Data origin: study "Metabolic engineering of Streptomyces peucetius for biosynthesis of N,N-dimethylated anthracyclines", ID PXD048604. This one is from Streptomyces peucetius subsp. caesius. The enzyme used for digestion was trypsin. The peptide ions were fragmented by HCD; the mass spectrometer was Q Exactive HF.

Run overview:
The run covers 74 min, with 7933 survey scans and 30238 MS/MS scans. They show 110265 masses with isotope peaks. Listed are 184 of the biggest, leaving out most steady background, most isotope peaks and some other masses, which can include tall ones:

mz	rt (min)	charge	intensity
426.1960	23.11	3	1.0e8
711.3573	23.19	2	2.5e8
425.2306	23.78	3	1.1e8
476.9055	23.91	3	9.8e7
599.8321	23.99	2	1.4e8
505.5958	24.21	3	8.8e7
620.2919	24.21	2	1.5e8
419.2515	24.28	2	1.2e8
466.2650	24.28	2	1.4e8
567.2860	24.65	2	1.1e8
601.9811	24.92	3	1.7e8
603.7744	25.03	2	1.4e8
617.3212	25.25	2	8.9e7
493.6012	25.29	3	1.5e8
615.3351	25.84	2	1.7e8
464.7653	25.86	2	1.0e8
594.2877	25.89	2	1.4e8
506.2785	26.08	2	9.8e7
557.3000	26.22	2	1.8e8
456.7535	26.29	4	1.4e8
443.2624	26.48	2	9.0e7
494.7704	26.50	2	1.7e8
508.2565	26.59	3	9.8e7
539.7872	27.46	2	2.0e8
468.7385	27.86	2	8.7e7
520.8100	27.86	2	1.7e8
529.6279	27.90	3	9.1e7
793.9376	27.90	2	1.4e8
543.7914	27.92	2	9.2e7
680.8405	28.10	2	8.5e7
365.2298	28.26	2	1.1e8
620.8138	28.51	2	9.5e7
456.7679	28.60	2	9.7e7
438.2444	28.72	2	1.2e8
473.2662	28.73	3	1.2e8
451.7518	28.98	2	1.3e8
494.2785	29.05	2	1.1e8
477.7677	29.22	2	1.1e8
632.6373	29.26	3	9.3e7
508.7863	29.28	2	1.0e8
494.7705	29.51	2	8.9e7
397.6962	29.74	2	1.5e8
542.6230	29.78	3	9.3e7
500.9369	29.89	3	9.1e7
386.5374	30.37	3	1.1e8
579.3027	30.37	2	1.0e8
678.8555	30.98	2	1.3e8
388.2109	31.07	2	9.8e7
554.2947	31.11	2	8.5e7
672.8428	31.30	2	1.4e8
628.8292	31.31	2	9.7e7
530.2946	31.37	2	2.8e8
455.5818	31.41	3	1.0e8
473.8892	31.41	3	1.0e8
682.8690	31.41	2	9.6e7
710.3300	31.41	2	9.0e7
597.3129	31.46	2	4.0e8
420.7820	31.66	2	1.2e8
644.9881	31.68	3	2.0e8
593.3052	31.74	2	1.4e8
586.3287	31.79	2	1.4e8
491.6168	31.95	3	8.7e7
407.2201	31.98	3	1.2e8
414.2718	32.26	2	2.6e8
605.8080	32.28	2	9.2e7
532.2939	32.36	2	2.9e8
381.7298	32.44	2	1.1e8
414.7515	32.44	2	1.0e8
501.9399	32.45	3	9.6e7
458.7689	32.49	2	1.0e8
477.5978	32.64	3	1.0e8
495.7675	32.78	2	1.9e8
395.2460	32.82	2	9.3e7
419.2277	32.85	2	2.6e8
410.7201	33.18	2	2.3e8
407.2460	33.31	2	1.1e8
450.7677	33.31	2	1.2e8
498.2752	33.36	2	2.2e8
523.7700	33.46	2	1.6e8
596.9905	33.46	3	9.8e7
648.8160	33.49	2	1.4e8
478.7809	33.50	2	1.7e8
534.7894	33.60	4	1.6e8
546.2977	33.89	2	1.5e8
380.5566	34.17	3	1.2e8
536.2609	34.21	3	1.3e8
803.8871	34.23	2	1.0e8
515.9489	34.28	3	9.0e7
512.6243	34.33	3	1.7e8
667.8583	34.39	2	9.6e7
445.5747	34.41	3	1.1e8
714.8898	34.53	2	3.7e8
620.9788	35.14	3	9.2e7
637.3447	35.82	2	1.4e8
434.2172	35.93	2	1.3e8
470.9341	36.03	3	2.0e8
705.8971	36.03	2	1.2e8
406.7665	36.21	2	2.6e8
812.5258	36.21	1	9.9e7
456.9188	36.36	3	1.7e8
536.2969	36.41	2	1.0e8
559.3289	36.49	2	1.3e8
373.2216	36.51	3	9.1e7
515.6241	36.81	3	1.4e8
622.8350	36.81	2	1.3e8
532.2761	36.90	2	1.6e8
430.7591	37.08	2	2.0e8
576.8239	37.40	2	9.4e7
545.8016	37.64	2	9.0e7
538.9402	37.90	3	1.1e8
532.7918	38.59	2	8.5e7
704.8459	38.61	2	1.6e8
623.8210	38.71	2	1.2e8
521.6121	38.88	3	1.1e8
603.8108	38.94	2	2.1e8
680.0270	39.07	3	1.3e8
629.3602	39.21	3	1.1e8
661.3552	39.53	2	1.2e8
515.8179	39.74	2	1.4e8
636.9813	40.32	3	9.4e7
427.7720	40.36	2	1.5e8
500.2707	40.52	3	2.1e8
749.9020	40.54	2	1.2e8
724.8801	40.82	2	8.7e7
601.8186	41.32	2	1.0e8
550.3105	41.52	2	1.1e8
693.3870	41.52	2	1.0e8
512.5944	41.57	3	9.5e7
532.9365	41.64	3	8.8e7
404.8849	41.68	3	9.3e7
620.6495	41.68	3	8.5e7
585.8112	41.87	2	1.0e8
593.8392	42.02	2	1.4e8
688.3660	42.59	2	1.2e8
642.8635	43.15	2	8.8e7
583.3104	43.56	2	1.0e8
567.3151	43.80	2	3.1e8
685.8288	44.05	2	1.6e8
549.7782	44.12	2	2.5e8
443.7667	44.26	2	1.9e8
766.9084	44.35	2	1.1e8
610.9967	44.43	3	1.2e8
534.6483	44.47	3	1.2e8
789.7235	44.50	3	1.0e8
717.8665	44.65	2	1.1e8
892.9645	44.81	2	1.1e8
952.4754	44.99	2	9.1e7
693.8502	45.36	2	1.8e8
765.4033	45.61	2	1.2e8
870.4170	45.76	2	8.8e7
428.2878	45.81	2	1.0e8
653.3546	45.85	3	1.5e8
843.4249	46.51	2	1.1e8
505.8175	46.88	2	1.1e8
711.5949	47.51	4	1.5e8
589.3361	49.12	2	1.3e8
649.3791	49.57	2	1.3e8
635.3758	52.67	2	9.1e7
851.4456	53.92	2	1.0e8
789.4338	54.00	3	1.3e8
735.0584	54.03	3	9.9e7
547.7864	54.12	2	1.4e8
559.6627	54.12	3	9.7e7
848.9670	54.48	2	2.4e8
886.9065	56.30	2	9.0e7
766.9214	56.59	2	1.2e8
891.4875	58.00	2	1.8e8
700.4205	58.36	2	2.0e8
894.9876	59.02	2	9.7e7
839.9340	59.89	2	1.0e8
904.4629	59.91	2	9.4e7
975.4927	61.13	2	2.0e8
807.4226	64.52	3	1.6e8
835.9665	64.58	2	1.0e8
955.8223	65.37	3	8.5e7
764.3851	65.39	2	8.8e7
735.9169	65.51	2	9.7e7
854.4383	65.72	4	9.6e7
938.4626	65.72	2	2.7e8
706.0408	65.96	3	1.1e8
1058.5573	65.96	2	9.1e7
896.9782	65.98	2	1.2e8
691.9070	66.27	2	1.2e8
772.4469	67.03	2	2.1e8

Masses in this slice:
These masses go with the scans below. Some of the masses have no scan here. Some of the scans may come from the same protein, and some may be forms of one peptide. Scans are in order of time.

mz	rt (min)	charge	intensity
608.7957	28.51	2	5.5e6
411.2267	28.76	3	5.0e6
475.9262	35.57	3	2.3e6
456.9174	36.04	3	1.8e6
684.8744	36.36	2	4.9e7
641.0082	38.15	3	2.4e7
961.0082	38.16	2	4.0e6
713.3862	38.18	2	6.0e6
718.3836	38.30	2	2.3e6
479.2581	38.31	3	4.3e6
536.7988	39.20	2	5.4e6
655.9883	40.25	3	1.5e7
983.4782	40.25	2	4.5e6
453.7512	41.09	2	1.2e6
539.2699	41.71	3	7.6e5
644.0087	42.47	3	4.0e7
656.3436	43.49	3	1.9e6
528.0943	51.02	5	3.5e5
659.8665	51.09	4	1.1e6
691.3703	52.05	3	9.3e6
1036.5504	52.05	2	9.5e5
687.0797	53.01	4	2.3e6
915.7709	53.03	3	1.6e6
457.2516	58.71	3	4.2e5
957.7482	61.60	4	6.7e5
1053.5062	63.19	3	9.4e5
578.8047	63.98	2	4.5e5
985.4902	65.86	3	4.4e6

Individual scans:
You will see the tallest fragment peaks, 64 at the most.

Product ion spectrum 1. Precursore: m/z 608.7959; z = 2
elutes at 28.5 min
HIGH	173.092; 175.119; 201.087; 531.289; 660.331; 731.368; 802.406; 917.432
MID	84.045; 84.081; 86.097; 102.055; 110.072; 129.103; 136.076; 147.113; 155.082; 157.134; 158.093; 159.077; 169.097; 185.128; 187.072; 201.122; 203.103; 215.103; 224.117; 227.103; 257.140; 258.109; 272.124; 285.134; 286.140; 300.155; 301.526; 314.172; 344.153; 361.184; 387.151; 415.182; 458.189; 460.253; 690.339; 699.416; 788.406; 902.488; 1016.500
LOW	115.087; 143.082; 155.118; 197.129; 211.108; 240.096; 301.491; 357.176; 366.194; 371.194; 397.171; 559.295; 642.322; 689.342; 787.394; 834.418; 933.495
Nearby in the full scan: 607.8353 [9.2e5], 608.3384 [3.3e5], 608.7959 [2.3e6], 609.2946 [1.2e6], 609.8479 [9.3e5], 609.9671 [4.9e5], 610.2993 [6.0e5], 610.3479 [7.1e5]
Top hit: AEVDAAEAVADR, confident
Fragment matches: 201.087 [b2]; 917.432 [y9]; 173.092 [a2]; 175.119 [y1]; 731.368 [y7]; 802.406 [y8]; 531.289 [y5]; 660.331 [y6]; 1016.500 [y10]; 102.055 [immonium E]; 361.184 [y3]; 460.253 [y4]; 215.103 [internal VD]; 286.140 [internal VDA]; 258.109 [internal DAA]; 300.155 [b3]; 84.045 [immonium E-H2O]; 272.124 [internal AAE]; 187.072 [internal DA]; 344.153 [y3-NH3]; 387.151 [internal DAAE]; 158.093 [y1-NH3]; 159.077 [internal DA-CO]; 415.182 [b4]; 115.087 [internal AA-CO]; 397.171 [b4-H2O]; 143.082 [internal AA]; 371.194 [internal AEAV]; 357.176 [internal VDAA]; 642.322 [y6-H2O]

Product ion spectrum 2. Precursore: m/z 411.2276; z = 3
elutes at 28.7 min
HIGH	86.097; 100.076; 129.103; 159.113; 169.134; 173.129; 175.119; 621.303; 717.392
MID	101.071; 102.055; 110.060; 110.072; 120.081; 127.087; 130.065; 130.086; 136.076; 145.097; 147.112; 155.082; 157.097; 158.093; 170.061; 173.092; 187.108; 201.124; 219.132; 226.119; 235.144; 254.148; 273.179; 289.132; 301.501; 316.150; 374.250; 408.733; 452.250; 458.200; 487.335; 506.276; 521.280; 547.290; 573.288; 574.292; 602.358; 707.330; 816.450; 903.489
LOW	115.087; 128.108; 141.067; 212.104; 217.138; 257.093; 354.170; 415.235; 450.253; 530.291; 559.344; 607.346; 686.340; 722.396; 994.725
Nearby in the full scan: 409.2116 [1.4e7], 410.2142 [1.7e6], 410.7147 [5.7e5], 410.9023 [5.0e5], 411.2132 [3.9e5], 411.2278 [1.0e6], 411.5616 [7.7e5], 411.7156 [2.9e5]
Top hit: ATGVSVDDIAKR, confident
Fragment matches: 175.119 [y1]; 717.392 [y6]; 86.097 [immonium L/I]; 145.097 [a2]; 903.489 [y8]; 452.250 [y8^2+]; 173.092 [b2]; 602.358 [y5]; 374.250 [y3]; 158.093 [y1-NH3]; 487.335 [y4]; 816.450 [y7]; 408.733 [y7^2+]; 155.082 [b2-H2O]; 521.280 [y10-H2O^2+]; 212.104 [b3-H2O]; 530.291 [y10^2+]

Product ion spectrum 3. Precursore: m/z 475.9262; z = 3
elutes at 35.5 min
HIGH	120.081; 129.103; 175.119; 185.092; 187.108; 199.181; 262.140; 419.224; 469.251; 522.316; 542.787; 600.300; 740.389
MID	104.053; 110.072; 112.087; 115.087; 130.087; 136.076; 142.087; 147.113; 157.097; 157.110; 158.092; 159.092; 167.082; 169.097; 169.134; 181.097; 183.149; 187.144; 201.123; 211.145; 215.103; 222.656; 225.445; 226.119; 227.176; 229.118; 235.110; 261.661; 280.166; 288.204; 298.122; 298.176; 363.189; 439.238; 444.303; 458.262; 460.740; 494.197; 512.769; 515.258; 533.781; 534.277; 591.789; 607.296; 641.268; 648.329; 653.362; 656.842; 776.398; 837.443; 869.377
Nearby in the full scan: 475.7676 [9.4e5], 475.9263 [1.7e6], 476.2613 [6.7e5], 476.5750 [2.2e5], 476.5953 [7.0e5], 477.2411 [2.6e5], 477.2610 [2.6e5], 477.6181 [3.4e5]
Top hit: ILDFPH(+57.02)SDLRR, likely; ILDFPHSD(+57.02)LRR, unlikely
Localization is not certain.
Fragment matches (top candidate): 175.119 [y1]; 542.787 [y8^2+]; 199.181 [a2]; 469.251 [y7^2+]; 600.300 [y9^2+]; 120.081 [immonium F]; 460.740 [y7-NH3^2+]; 534.277 [y8-NH3^2+]; 656.842 [y10^2+]; 222.656 [y3^2+]; 110.072 [immonium H]; 533.781 [y8-H2O^2+]; 494.197 [internal PH(+57.02)SD]; 591.789 [y9-NH3^2+]; 112.087 [immonium R-NH3]; 158.092 [y1-NH3]; 227.176 [b2]; 444.303 [y3]; 157.110 [y1-H2O]; 280.166 [y4^2+]; 648.329 [y10-NH3^2+]

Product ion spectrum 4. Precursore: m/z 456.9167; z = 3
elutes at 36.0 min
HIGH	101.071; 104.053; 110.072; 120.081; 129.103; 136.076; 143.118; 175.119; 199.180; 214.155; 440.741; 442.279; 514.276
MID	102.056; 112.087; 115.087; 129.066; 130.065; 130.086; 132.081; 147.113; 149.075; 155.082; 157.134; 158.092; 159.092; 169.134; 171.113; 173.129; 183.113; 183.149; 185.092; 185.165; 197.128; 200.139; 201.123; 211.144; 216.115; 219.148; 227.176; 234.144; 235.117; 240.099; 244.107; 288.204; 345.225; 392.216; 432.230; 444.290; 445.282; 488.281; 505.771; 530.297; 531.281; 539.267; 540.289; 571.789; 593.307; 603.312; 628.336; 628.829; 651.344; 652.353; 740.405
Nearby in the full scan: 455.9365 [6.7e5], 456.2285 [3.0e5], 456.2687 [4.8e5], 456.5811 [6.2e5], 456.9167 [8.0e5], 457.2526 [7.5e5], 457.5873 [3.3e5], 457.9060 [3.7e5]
Top hit: ILDFPHSDLRR, confident
Fragment matches: 175.119 [y1]; 514.276 [y8^2+]; 120.081 [immonium F]; 199.180 [a2]; 440.741 [y7^2+]; 110.072 [immonium H]; 392.216 [y6^2+]; 571.789 [y9^2+]; 628.336 [y10^2+]; 158.092 [y1-NH3]; 227.176 [b2]; 112.087 [immonium R-NH3]; 432.230 [y7-NH3^2+]

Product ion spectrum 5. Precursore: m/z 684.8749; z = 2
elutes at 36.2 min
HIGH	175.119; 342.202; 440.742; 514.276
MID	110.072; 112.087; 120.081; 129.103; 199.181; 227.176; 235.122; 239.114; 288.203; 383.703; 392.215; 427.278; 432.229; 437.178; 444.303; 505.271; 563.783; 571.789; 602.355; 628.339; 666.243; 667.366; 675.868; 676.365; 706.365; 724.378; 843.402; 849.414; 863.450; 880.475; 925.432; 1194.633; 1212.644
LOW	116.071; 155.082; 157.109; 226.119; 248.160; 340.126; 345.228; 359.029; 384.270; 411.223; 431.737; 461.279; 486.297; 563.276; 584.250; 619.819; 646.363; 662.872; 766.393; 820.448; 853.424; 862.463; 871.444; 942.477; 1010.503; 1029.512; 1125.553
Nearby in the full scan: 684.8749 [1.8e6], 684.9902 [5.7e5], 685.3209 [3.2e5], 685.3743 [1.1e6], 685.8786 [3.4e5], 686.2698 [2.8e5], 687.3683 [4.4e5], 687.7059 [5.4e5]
Same neutral mass as scan 4, in a different charge state and at about the same time. Recurring here: scan 4's b2, y1, y6^2+, y7^2+, y8^2+ and y9^2+.
Top hit: ILDFPHSDLRR, confident
Fragment matches: 514.276 [y8^2+]; 175.119 [y1]; 440.742 [y7^2+]; 342.202 [b3]; 199.181 [a2]; 110.072 [immonium H]; 392.215 [y6^2+]; 444.303 [y3]; 863.450 [y7-NH3]; 676.365 [precursor-NH3^2+]; 227.176 [b2]; 505.271 [y8-H2O^2+]; 383.703 [y6-NH3^2+]; 432.229 [y7-NH3^2+]; 675.868 [precursor-H2O^2+]; 112.087 [immonium R-NH3]; 120.081 [immonium F]; 427.278 [y3-NH3]; 571.789 [y9^2+]; 1194.633 [b10]; 706.365 [internal PHSDLR]; 437.178 [internal PHSD]; 880.475 [y7]; 563.783 [y9-NH3^2+ isotope]; 1125.553 [y9-NH3]; 157.109 [y1-H2O]; 766.393 [y6-NH3]; 563.276 [y9-NH3^2+]; 862.463 [y7-H2O]; 431.737 [y7-H2O^2+]; 646.363 [y5]; 340.126 [internal HSD]; 619.819 [y10-NH3^2+]

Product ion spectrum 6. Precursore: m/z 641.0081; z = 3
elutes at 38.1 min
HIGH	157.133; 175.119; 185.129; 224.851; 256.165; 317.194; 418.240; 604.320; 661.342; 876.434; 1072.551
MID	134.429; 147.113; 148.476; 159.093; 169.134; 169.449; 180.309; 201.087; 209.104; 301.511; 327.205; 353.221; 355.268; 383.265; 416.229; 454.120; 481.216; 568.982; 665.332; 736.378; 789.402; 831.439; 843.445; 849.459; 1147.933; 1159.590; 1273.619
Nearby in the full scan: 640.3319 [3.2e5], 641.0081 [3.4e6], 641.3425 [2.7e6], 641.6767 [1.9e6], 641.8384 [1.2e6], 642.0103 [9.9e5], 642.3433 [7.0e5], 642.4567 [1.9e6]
Top hit: IAALAAHNSPVSQGWTAAR, confident
Fragment matches: 185.129 [b2]; 876.434 [y8]; 661.342 [y6]; 157.133 [a2]; 256.165 [b3]; 1072.551 [y10]; 418.240 [y4]; 175.119 [y1]; 604.320 [y5]; 317.194 [y3]; 849.459 [b9]; 1273.619 [y12]; 327.205 [internal AALA]; 789.402 [y7]; 159.093 [immonium W]; 416.229 [b9-H2O^2+]; 209.104 [internal AH]; 1159.590 [y11]

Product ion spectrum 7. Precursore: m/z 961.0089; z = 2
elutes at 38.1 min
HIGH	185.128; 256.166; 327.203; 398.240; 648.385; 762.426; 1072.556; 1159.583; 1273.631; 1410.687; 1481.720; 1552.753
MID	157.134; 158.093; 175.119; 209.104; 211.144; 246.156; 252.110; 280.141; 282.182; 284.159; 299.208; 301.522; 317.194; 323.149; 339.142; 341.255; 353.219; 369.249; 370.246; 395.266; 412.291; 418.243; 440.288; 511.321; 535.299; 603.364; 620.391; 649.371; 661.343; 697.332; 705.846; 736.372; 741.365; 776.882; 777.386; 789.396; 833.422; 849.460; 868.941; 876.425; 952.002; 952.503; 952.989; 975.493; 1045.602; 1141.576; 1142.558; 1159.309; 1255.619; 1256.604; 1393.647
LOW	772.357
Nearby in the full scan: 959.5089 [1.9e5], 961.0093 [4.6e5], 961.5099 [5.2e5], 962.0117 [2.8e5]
Same neutral mass as scan 6, in a different charge state and at about the same time. Shared peaks include scan 6's y3, y4, y6, y7, y8, y10, y11 and y12.
Top hit: IAALAAHNSPVSQGWTAAR, confident
Fragment matches: 1273.631 [y12]; 1072.556 [y10]; 256.166 [b3]; 1159.583 [y11]; 1410.687 [y13]; 327.203 [internal AALA]; 1481.720 [y14]; 185.128 [b2]; 1552.753 [y15]; 762.426 [b8]; 648.385 [b7]; 705.846 [y13^2+]; 175.119 [y1]; 849.460 [b9]; 440.288 [b5]; 952.503 [precursor-NH3^2+]; 876.425 [y8]; 661.343 [y6]; 369.249 [b4]; 252.110 [internal HN]; 209.104 [internal AH]; 341.255 [a4]; 157.134 [a2]; 511.321 [b6]; 418.243 [y4]; 620.391 [a7]; 1256.604 [y12-NH3]; 317.194 [y3]; 741.365 [y14^2+]; 412.291 [a5]; 777.386 [y15^2+ isotope]; 789.396 [y7]; 697.332 [y13-NH3^2+]; 868.941 [y17^2+]; 776.882 [y15^2+]; 952.002 [precursor-H2O^2+]; 246.156 [y2]; 339.142 [internal HNS]; 1393.647 [y13-NH3]; 1141.576 [y11-H2O]; 323.149 [internal AHN]; 280.141 [internal AAH]; 833.422 [y16^2+]; 1142.558 [y11-NH3]; 975.493 [y9]; 284.159 [internal SPV]; 1255.619 [y12-H2O]; 158.093 [y1-NH3]

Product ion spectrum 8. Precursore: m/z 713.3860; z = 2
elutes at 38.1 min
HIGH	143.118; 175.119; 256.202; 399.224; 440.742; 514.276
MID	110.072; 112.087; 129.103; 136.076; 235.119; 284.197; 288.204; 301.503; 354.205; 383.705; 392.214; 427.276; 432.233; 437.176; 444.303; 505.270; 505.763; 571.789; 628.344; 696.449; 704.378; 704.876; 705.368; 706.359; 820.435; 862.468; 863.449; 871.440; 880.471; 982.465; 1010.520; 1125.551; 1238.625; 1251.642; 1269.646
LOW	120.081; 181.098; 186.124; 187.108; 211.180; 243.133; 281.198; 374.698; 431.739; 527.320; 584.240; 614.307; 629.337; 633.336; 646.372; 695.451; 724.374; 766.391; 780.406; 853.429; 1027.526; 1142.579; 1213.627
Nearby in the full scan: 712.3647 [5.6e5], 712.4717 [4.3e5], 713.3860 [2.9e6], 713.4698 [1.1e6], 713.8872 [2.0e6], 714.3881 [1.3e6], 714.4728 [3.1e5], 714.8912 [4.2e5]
Compared with scan 5, this peptide measures about 57.02 Da heavier. The peaks in common include that scan's y1, y3, y6^2+, y7, y7^2+, y8^2+ and y9^2+. Moved by the same mass: scan 5's b2 to 284.197, b3 to 399.224, b10 to 1251.642.
Top hit: (+57.02)-ILDFPHSDLRR, likely
Fragment matches: 143.118 [a1]; 514.276 [y8^2+]; 175.119 [y1]; 256.202 [a2]; 399.224 [b3]; 440.742 [y7^2+]; 444.303 [y3]; 863.449 [y7-NH3]; 704.876 [precursor-NH3^2+]; 110.072 [immonium H]; 392.214 [y6^2+]; 505.763 [y8-NH3^2+]; 1125.551 [y9-NH3]; 284.197 [b2]; 505.270 [y8-H2O^2+]; 383.705 [y6-NH3^2+]; 112.087 [immonium R-NH3]; 432.233 [y7-NH3^2+]; 235.119 [internal PH]; 427.276 [y3-NH3]; 880.471 [y7]; 704.378 [precursor-H2O^2+]; 982.465 [b8]; 571.789 [y9^2+]; 1010.520 [y8-NH3]; 706.359 [internal PHSDLR]; 862.468 [y7-H2O]; 1251.642 [b10]; 1238.625 [y10-NH3]; 437.176 [internal PHSD]; 120.081 [immonium F]; 431.739 [y7-H2O^2+]; 629.337 [y5-NH3]; 1142.579 [y9]; 766.391 [y6-NH3]; 780.406 [b6]

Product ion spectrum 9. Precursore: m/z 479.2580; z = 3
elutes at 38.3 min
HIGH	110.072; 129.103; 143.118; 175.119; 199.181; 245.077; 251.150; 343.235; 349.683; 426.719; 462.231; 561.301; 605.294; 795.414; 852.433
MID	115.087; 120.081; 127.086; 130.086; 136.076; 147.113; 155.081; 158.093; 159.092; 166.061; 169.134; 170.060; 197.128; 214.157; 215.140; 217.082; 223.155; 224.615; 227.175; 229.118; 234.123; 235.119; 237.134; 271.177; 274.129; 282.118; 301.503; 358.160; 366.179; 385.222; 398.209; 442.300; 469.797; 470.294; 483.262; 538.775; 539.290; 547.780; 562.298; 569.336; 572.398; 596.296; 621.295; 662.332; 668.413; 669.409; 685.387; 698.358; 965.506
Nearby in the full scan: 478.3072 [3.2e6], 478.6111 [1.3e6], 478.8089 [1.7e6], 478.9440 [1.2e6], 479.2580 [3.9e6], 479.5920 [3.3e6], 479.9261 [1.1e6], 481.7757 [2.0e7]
Top hit: LLDELGPHVTADR, confident
Fragment matches: 175.119 [y1]; 199.181 [a2]; 852.433 [y8]; 462.231 [y4]; 245.077 [internal DE]; 426.719 [y8^2+]; 110.072 [immonium H]; 795.414 [y7]; 605.294 [y11^2+]; 561.301 [y5]; 349.683 [y6^2+]; 398.209 [y7^2+]; 483.262 [y9^2+]; 217.082 [internal DE-CO]; 227.175 [b2]; 235.119 [internal PH]; 358.160 [internal LDE]; 698.358 [y6]; 547.780 [y10^2+]; 158.093 [y1-NH3]; 229.118 [internal LD]; 155.081 [internal GP]; 621.295 [internal PHVTAD]; 538.775 [y10-H2O^2+]; 127.086 [internal GP-CO]; 596.296 [y11-H2O^2+]; 237.134 [internal HV]

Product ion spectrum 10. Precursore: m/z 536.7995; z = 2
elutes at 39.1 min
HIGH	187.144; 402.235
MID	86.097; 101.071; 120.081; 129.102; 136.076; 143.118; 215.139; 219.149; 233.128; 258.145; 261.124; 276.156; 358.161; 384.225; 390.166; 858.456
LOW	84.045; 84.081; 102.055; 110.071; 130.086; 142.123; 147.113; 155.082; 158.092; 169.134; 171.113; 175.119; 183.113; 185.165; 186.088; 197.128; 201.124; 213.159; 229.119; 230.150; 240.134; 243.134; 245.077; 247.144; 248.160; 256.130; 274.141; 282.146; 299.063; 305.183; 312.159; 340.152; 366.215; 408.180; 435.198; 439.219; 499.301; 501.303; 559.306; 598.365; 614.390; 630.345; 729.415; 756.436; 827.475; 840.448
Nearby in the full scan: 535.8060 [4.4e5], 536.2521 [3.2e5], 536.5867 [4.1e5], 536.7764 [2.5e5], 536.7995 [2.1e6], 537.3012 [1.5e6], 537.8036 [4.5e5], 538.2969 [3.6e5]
Top hit: TIEDLVPGTK, confident
Fragment matches: 187.144 [a2]; 402.235 [y4]; 86.097 [immonium L/I]; 215.139 [b2]; 858.456 [y8]; 129.102 [y1-H2O]; 384.225 [y4-H2O]; 358.161 [internal IED]; 147.113 [y1]; 729.415 [y7]; 256.130 [internal PGT]; 84.045 [immonium E-H2O]; 84.081 [immonium K-NH3]; 501.303 [y5]; 185.165 [internal LV-CO]; 248.160 [y2]; 102.055 [immonium E]; 130.086 [y1-NH3]; 245.077 [internal ED]; 201.124 [internal DL-CO]; 614.390 [y6]; 197.128 [b2-H2O]; 305.183 [y3]; 340.152 [internal IED-H2O]; 230.150 [y2-H2O]; 155.082 [internal PG]; 213.159 [internal LV]; 243.134 [internal IE]; 229.119 [internal DL]; 840.448 [y8-H2O]

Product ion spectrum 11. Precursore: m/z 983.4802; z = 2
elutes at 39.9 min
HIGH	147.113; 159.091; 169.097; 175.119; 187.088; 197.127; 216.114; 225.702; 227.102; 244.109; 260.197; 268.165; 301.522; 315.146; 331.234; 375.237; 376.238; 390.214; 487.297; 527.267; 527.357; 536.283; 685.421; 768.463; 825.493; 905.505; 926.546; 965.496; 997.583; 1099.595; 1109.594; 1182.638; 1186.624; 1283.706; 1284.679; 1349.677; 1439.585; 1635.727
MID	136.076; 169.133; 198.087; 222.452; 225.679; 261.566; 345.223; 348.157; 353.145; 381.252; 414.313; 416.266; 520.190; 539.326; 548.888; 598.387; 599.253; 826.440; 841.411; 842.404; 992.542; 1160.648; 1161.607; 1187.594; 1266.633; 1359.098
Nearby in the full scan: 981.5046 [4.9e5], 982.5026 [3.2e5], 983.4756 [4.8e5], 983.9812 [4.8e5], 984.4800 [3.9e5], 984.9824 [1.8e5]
Top hit: SSEDTYTGQATGPALAAVAR, confident
Fragment matches: 1182.638 [y13]; 1283.706 [y14]; 926.546 [y10]; 825.493 [y9]; 175.119 [y1]; 997.583 [y11]; 768.463 [y8]; 487.297 [y5]; 136.076 [immonium Y]; 416.266 [y4]; 345.223 [y3]; 520.190 [b5]

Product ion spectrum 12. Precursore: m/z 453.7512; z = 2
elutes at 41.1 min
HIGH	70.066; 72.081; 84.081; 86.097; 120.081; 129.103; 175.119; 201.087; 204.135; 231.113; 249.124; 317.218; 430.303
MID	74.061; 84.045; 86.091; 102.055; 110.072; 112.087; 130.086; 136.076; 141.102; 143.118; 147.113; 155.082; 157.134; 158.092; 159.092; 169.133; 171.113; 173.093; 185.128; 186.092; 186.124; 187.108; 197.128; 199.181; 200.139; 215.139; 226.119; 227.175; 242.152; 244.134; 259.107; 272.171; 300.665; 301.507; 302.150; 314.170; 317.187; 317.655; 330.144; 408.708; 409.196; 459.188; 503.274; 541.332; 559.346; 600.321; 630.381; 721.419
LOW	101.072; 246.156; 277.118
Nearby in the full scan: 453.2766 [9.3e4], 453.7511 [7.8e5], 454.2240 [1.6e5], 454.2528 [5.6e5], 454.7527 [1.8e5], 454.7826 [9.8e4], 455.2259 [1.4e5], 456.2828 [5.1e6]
Top hit: EFAELIGK, likely; EFAELLGK, unlikely
Leucine and isoleucine cannot be told apart here.
Source protein: Cytokinin riboside 5'-monophosphate phosphoribohydrolase (OGH68_25930, A0ABY6IC32)
Fragment matches (top candidate): 86.097 [immonium L/I]; 204.135 [y2]; 120.081 [immonium F]; 201.087 [internal AE]; 129.103 [y1-H2O]; 430.303 [y4]; 249.124 [a2]; 317.218 [y3]; 84.081 [immonium K-NH3]; 147.113 [y1]; 630.381 [y6]; 102.055 [a1]; 314.170 [internal AEL]; 559.346 [y5]; 84.045 [immonium E-H2O]; 143.118 [internal IG-CO]; 330.144 [b3-H2O]; 459.188 [b4-H2O]; 173.093 [internal AE-CO]; 130.086 [y1-NH3]; 259.107 [b2-H2O]; 186.124 [y2-H2O]; 199.181 [internal LI-CO]; 541.332 [y5-H2O]; 227.175 [internal LI]; 171.113 [internal IG]; 187.108 [y2-NH3]; 277.118 [b2]

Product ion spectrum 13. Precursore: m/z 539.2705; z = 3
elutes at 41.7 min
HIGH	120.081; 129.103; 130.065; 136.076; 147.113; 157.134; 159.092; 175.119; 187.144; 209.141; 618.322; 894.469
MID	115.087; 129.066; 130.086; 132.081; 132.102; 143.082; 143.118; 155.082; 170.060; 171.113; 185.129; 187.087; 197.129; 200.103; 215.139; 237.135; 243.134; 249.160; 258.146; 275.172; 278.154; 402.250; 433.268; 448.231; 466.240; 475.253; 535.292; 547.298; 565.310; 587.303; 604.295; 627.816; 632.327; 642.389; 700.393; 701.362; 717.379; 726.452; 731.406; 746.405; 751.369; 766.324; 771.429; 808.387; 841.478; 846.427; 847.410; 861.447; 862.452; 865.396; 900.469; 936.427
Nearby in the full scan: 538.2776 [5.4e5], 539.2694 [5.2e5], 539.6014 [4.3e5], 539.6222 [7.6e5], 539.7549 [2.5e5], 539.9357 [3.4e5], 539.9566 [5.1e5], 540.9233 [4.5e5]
Top hit: GGHTLVWGGSESGLMK, confident
Source protein: Cytokinin riboside 5'-monophosphate phosphoribohydrolase (OGH68_25930, A0ABY6IC32)
Fragment matches: 159.092 [immonium W]; 129.103 [y1-H2O]; 147.113 [y1]; 535.292 [y5]; 130.086 [y1-NH3]; 547.298 [b6-H2O]; 466.240 [b5]; 751.369 [y7]; 632.327 [y12^2+]; 565.310 [b6]; 808.387 [y8]; 258.146 [internal SGL]; 278.154 [y2]; 448.231 [b5-H2O]
Apparently also in the isolation window: KLETDLAELEAEGAK (3+, m/z 539.62): 275.172 [y3]; 475.253 [y5]; 587.303 [b5]; 604.295 [y6]; 700.393 [b6]; 717.379 [y7]; 771.429 [b7]; 846.427 [y8]; 900.469 [b8]

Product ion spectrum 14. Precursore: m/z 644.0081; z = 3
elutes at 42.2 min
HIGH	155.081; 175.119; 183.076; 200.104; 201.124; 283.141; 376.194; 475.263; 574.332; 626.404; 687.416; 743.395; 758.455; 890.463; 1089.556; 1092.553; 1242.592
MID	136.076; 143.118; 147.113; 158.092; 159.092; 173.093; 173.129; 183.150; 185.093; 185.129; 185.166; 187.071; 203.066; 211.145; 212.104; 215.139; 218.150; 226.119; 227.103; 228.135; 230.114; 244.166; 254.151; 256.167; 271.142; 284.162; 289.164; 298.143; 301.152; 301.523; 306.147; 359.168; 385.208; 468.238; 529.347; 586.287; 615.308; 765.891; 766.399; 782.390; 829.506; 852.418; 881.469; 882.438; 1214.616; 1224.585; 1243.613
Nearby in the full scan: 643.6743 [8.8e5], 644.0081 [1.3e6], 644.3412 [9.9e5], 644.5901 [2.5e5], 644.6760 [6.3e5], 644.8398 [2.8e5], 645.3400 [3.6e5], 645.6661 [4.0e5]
Top hit: ESTGRPELTEAAIVVSGGR as its M+1 isotope, probable
Source protein: Electron transfer flavoprotein subunit alpha/FixB family protein (OGH68_04225, A0ABY6I1B5)
Fragment matches: 574.332 [y6]; 475.263 [y5]; 687.416 [y7]; 376.194 [y4]; 175.119 [y1]; 1242.592 [b12]; 758.455 [y8]; 586.287 [b11^2+]; 289.164 [y3]; 301.152 [internal VSGG]; 256.167 [internal AAI]; 359.168 [y4-NH3]; 158.092 [y1-NH3]; 1224.585 [b12-H2O]; 852.418 [b8-H2O]; 385.208 [internal EAAI]; 306.147 [b6-NH3^2+]

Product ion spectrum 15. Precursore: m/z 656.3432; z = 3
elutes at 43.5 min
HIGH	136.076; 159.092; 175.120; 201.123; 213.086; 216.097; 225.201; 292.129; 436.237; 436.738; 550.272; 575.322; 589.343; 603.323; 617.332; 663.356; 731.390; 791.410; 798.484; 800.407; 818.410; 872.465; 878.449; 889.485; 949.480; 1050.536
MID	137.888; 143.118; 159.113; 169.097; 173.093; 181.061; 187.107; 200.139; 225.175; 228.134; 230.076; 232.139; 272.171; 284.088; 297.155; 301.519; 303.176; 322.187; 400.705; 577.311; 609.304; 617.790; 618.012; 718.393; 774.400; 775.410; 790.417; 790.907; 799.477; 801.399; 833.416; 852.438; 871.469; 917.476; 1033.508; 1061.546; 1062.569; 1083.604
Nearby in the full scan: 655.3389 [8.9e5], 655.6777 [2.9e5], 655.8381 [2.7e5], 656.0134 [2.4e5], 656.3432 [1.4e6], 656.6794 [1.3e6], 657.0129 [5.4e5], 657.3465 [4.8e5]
Top hit: FREGLQSVTASQLNNFR, confident
Fragment matches: 1050.536 [y9]; 878.449 [y7]; 175.120 [y1]; 818.410 [b7]; 550.272 [y4]; 663.356 [y5]; 889.485 [a8]; 791.410 [y6]; 949.480 [y8]; 800.407 [b7-H2O]; 436.237 [y3]; 603.323 [b5]; 731.390 [b6]; 1033.508 [y9-NH3]; 917.476 [b8]; 801.399 [b7-NH3]; 322.187 [y2]; 790.417 [a7]; 774.400 [y6-NH3]; 400.705 [b7-H2O^2+]

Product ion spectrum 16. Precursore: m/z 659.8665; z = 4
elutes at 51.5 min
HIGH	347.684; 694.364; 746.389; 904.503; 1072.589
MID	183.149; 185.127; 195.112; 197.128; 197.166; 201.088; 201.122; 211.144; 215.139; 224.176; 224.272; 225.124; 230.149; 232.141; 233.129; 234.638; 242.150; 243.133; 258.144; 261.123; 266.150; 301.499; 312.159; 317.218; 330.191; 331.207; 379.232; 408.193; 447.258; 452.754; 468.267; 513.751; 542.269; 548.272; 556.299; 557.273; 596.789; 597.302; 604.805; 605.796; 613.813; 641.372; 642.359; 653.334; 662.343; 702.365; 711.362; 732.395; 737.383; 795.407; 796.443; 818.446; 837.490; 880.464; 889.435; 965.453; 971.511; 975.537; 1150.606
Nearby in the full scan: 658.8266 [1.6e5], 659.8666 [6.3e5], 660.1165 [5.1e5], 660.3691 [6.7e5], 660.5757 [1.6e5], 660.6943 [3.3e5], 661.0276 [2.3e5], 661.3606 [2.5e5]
Top hit: KLPPPYFVEVGHSLPAPLPEHVGR, probable
Fragment matches: 694.364 [y6]; 347.684 [y6^2+]; 1072.589 [y10]; 904.503 [y8]; 597.302 [y5]; 468.267 [y4]; 331.207 [y3]; 234.638 [y4^2+]; 224.176 [b2-H2O]; 452.754 [y8^2+]; 975.537 [y9]; 232.141 [y2]; 266.150 [internal PAP]; 379.232 [internal LPAP]; 408.193 [internal PYF]

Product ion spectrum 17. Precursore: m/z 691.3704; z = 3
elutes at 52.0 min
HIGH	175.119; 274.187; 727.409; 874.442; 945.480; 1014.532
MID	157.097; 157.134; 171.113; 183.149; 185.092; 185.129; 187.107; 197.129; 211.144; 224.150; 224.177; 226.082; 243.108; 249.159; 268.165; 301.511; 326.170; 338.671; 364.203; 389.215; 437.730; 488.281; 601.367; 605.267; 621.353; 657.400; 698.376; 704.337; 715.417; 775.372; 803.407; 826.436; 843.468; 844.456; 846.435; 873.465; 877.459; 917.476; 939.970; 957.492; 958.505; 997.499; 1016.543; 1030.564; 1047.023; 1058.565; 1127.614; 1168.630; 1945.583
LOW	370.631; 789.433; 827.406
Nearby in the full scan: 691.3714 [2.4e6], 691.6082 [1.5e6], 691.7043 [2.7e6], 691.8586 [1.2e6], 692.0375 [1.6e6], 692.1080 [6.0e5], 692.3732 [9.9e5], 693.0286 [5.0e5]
Top hit: AFRDDVVAAIGNQNLVDVR, confident
Fragment matches: 274.187 [y2]; 945.480 [b9]; 1014.532 [y9]; 874.442 [b8]; 175.119 [y1]; 803.407 [b7]; 704.337 [b6]; 605.267 [b5]; 389.215 [y3]; 997.499 [y9-NH3]; 488.281 [y4]; 1058.565 [b10]; 1030.564 [a10]; 171.113 [internal VA]; 243.108 [internal NQ]; 601.367 [y5]; 843.468 [y7]; 185.129 [internal AI]; 1127.614 [y10]; 826.436 [y7-NH3]; 157.134 [internal AI-CO]

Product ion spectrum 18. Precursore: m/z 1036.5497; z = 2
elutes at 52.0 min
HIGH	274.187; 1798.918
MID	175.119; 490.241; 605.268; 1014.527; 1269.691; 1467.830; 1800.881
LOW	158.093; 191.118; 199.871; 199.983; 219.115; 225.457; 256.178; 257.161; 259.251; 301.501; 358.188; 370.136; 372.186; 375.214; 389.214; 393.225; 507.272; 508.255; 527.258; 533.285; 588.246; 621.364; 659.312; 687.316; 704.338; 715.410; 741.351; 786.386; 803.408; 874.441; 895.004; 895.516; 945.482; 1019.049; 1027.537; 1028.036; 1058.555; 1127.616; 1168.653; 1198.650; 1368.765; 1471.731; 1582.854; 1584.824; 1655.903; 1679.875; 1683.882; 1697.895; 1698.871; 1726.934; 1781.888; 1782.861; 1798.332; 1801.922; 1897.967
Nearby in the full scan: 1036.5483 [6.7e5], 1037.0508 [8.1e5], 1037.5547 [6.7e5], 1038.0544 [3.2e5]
The same neutral mass as scan 17, in a different charge state and at about the same time. The peaks in common include scan 17's b8, b9, b10, y1, y2, y3, y9 and y10.
Top hit: AFRDDVVAAIGNQNLVDVR, confident
Fragment matches: 274.187 [y2]; 1798.918 [b17]; 605.268 [b5]; 175.119 [y1]; 1467.830 [y14]; 1014.527 [y9]; 490.241 [b4]; 1269.691 [y12]; 1028.036 [precursor-NH3^2+]; 1368.765 [y13]; 1198.650 [y11]; 1058.555 [b10]; 945.482 [b9]; 1582.854 [y15]; 257.161 [y2-NH3]; 803.408 [b7]; 389.214 [y3]; 1127.616 [y10]; 874.441 [b8]; 704.338 [b6]; 158.093 [y1-NH3]; 1781.888 [b17-NH3]; 1697.895 [y16]; 1683.882 [b16]; 588.246 [b5-NH3]; 1897.967 [b18]; 687.316 [b6-NH3]; 375.214 [b3]; 372.186 [y3-NH3]; 1584.824 [b15]; 1027.537 [precursor-H2O^2+]; 1679.875 [y16-H2O]; 786.386 [b7-NH3]; 715.410 [y6]; 219.115 [b2]; 1471.731 [b14]; 191.118 [a2]; 256.178 [y2-H2O]; 358.188 [b3-NH3]

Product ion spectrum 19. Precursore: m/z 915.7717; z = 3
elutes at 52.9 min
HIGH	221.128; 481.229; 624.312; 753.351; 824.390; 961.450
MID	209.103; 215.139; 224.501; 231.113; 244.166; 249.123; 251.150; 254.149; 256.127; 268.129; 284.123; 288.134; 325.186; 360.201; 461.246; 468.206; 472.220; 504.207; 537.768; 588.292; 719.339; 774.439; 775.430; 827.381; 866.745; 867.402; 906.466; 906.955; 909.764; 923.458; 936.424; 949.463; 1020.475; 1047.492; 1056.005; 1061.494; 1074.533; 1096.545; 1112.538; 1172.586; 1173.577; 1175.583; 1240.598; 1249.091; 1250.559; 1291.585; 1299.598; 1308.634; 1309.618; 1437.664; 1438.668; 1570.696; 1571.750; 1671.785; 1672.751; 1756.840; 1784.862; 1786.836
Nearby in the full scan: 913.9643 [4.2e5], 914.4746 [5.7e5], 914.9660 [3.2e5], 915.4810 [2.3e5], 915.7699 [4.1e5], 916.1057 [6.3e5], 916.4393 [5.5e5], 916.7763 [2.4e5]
Top hit: FTGSEIASRFPDFDTIHAEYTGQR, confident
Fragment matches: 824.390 [y7]; 961.450 [y8]; 481.229 [y8^2+]; 753.351 [y6]; 624.312 [y5]; 221.128 [a2]; 1249.091 [y22^2+]; 1308.634 [b12]; 1570.696 [b14]; 249.123 [b2]; 1784.862 [b16]; 1056.005 [y18^2+]; 1175.583 [y10]; 1671.785 [b15]; 719.339 [y12^2+]; 588.292 [y10^2+]; 461.246 [y4]; 1112.538 [y19^2+]; 949.463 [b9]; 209.103 [internal HA]; 1061.494 [b19^2+]; 1074.533 [y9]; 537.768 [y9^2+]; 1096.545 [b10]; 288.134 [b3-H2O]; 472.220 [y8-H2O^2+]; 1020.475 [y17^2+]; 827.381 [b15-H2O^2+]; 1240.598 [y22-NH3^2+]; 504.207 [b5-H2O]; 909.764 [precursor-H2O^3+]; 360.201 [y3]; 231.113 [b2-H2O]; 1438.668 [b13-NH3]; 1437.664 [y12]; 866.745 [y23^3+]; 1047.492 [y18-NH3^2+]; 1299.598 [y23^2+]; 1291.585 [b12-NH3]; 215.139 [internal TI]; 251.150 [internal IH]

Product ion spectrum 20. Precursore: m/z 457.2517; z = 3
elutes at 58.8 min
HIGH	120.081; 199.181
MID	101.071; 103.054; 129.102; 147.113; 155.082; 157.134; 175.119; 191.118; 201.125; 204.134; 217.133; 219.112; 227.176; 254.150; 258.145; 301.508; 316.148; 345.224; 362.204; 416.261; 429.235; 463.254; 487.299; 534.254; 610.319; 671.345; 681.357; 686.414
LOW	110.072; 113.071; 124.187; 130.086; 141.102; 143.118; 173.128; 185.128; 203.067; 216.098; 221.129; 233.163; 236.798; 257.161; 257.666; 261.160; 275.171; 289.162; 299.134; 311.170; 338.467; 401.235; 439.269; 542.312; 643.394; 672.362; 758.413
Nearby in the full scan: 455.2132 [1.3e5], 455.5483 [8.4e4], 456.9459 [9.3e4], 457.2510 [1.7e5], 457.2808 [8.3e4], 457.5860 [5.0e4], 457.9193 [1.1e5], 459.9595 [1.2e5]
Top hit: IISDIFAFTSQK, confident
Source protein: methylmalonyl-CoA mutase (scpA, A0ABY6I019)
Fragment matches: 120.081 [immonium F]; 199.181 [a2]; 227.176 [b2]; 610.319 [y5]; 362.204 [y3]; 316.148 [internal ISD]; 129.102 [y1-H2O]; 463.254 [y4]; 429.235 [b4]; 681.357 [y6]; 191.118 [internal FA-CO]; 258.145 [y2-NH3]; 147.113 [y1]; 101.071 [immonium Q]; 201.125 [internal IS]; 219.112 [internal FA]; 261.160 [internal IF]; 173.128 [internal IS-CO]; 257.161 [y2-H2O]; 216.098 [internal SQ]; 233.163 [internal IF-CO]; 203.067 [internal SD]; 130.086 [y1-NH3]; 275.171 [y2]

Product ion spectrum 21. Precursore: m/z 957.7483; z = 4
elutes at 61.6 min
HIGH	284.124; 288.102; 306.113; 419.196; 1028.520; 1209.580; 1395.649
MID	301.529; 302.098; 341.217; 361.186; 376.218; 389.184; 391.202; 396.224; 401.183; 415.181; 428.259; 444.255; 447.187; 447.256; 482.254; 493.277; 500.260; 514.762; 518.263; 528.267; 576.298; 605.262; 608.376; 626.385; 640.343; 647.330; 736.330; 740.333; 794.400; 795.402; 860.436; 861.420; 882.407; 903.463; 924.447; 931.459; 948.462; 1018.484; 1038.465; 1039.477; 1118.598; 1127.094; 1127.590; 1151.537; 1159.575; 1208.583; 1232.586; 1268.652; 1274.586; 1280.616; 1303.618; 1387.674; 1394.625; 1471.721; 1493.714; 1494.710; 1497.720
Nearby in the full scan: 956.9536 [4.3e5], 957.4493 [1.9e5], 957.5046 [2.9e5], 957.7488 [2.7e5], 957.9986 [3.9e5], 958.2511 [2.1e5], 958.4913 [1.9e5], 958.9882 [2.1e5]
Top hit: VLQATLIENTVAKKDEDGEVVPGEYVPAGYFGFAAK as its M+2 isotope, probable
Fragment matches: 1028.520 [y10]; 284.124 [internal PGE]; 514.762 [y10^2+]; 447.187 [internal PGEY]; 860.436 [y8]; 1127.590 [y11]; 931.459 [y9]; 640.343 [y6]; 608.376 [b6-H2O]; 341.217 [b3]; 493.277 [y5]; 302.098 [internal EDG]; 1127.094 [b21^2+]; 626.385 [b6]; 1118.598 [b21-NH3^2+]; 389.184 [internal PAGY]; 1268.652 [b24^2+]

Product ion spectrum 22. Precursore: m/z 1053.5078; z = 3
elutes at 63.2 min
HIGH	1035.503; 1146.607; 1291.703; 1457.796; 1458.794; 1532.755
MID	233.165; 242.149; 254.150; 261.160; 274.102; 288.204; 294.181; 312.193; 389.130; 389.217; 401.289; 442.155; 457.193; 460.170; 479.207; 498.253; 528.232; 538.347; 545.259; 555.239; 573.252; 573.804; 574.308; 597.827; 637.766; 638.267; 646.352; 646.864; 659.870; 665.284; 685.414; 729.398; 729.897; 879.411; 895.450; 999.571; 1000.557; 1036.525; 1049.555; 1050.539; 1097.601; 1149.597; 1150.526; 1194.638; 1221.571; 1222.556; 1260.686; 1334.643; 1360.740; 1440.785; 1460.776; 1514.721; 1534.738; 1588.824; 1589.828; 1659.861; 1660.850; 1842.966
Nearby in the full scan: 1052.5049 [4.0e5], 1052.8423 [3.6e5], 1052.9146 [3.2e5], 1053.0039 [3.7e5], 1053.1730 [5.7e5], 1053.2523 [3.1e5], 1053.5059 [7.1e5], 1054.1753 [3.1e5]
Top hit: unknown

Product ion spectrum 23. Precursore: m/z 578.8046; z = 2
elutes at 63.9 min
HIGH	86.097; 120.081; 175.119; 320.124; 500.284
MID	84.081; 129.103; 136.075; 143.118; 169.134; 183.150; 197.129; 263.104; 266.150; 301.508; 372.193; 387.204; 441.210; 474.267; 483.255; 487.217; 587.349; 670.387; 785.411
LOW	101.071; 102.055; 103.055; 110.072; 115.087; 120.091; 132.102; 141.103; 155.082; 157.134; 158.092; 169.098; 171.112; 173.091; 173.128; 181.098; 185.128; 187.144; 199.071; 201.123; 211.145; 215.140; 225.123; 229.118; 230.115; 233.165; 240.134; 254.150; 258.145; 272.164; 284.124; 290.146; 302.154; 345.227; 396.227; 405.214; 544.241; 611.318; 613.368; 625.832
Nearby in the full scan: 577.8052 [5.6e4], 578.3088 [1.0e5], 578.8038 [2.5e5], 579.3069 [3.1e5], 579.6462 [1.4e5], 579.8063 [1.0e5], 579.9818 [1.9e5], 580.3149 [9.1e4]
Top hit: (-17.03)-QLFDGIPLDR, confident
Source protein: methylmalonyl-CoA mutase (scpA, A0ABY6I019)
Fragment matches: 120.081 [immonium F]; 500.284 [y4]; 86.097 [immonium L/I]; 175.119 [y1]; 320.124 [internal FDG]; 670.387 [y6]; 263.104 [internal FD]; 372.193 [b3]; 785.411 [y7]; 483.255 [y4-NH3]; 183.150 [internal IP-CO]; 143.118 [internal GI-CO]; 197.129 [a2]; 487.217 [b4]; 544.241 [b5]; 171.112 [internal GI]; 211.145 [internal IP]; 613.368 [y5]; 101.071 [immonium Q]; 290.146 [y2]; 225.123 [b2]; 229.118 [internal LD]; 158.092 [y1-NH3]; 201.123 [internal LD-CO]

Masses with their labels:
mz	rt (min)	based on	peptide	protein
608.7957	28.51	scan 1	AEVDAAEAVADR	-
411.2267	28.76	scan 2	ATGVSVDDIAKR	-
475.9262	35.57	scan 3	ILDFPH(+57.02)SDLRR (uncertain)	-
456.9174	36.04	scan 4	ILDFPHSDLRR	-
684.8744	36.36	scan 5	ILDFPHSDLRR	-
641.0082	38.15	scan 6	IAALAAHNSPVSQGWTAAR	-
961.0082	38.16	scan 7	IAALAAHNSPVSQGWTAAR	-
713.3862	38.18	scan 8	(+57.02)-ILDFPHSDLRR (uncertain)	-
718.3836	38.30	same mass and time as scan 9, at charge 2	LLDELGPHVTADR	-
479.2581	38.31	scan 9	LLDELGPHVTADR	-
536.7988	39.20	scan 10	TIEDLVPGTK	-
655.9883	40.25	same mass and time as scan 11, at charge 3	SSEDTYTGQATGPALAAVAR	-
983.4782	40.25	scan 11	SSEDTYTGQATGPALAAVAR	-
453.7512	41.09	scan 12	EFAELIGK (I or L uncertain)	Cytokinin riboside 5'-monophosphate phosphoribohydrolase (A0ABY6IC32)
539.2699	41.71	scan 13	GGHTLVWGGSESGLMK	Cytokinin riboside 5'-monophosphate phosphoribohydrolase (A0ABY6IC32)
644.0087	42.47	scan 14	ESTGRPELTEAAIVVSGGR as its M+1 isotope	Electron transfer flavoprotein subunit alpha/FixB family protein (A0ABY6I1B5)
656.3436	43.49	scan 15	FREGLQSVTASQLNNFR	-
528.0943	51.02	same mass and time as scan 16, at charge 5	KLPPPYFVEVGHSLPAPLPEHVGR	-
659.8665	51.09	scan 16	KLPPPYFVEVGHSLPAPLPEHVGR	-
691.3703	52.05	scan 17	AFRDDVVAAIGNQNLVDVR	-
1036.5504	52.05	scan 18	AFRDDVVAAIGNQNLVDVR	-
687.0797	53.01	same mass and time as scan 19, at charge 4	FTGSEIASRFPDFDTIHAEYTGQR	-
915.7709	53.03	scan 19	FTGSEIASRFPDFDTIHAEYTGQR	-
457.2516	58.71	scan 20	IISDIFAFTSQK	scpA
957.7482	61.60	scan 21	VLQATLIENTVAKKDEDGEVVPGEYVPAGYFGFAAK as its M+2 isotope	-
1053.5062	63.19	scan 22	unknown	-
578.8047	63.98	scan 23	(-17.03)-QLFDGIPLDR	scpA
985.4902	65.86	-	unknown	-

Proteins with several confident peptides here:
- Scans 12 and 13: 2 peptides of Cytokinin riboside 5'-monophosphate phosphoribohydrolase (OGH68_25930, A0ABY6IC32). These scans cover residues 22-45 of its 179 residues.
- Scans 20 and 23: 2 peptides of methylmalonyl-CoA mutase (scpA, A0ABY6I019). These scans cover residues 154-163 and 223-234 of its 735 residues.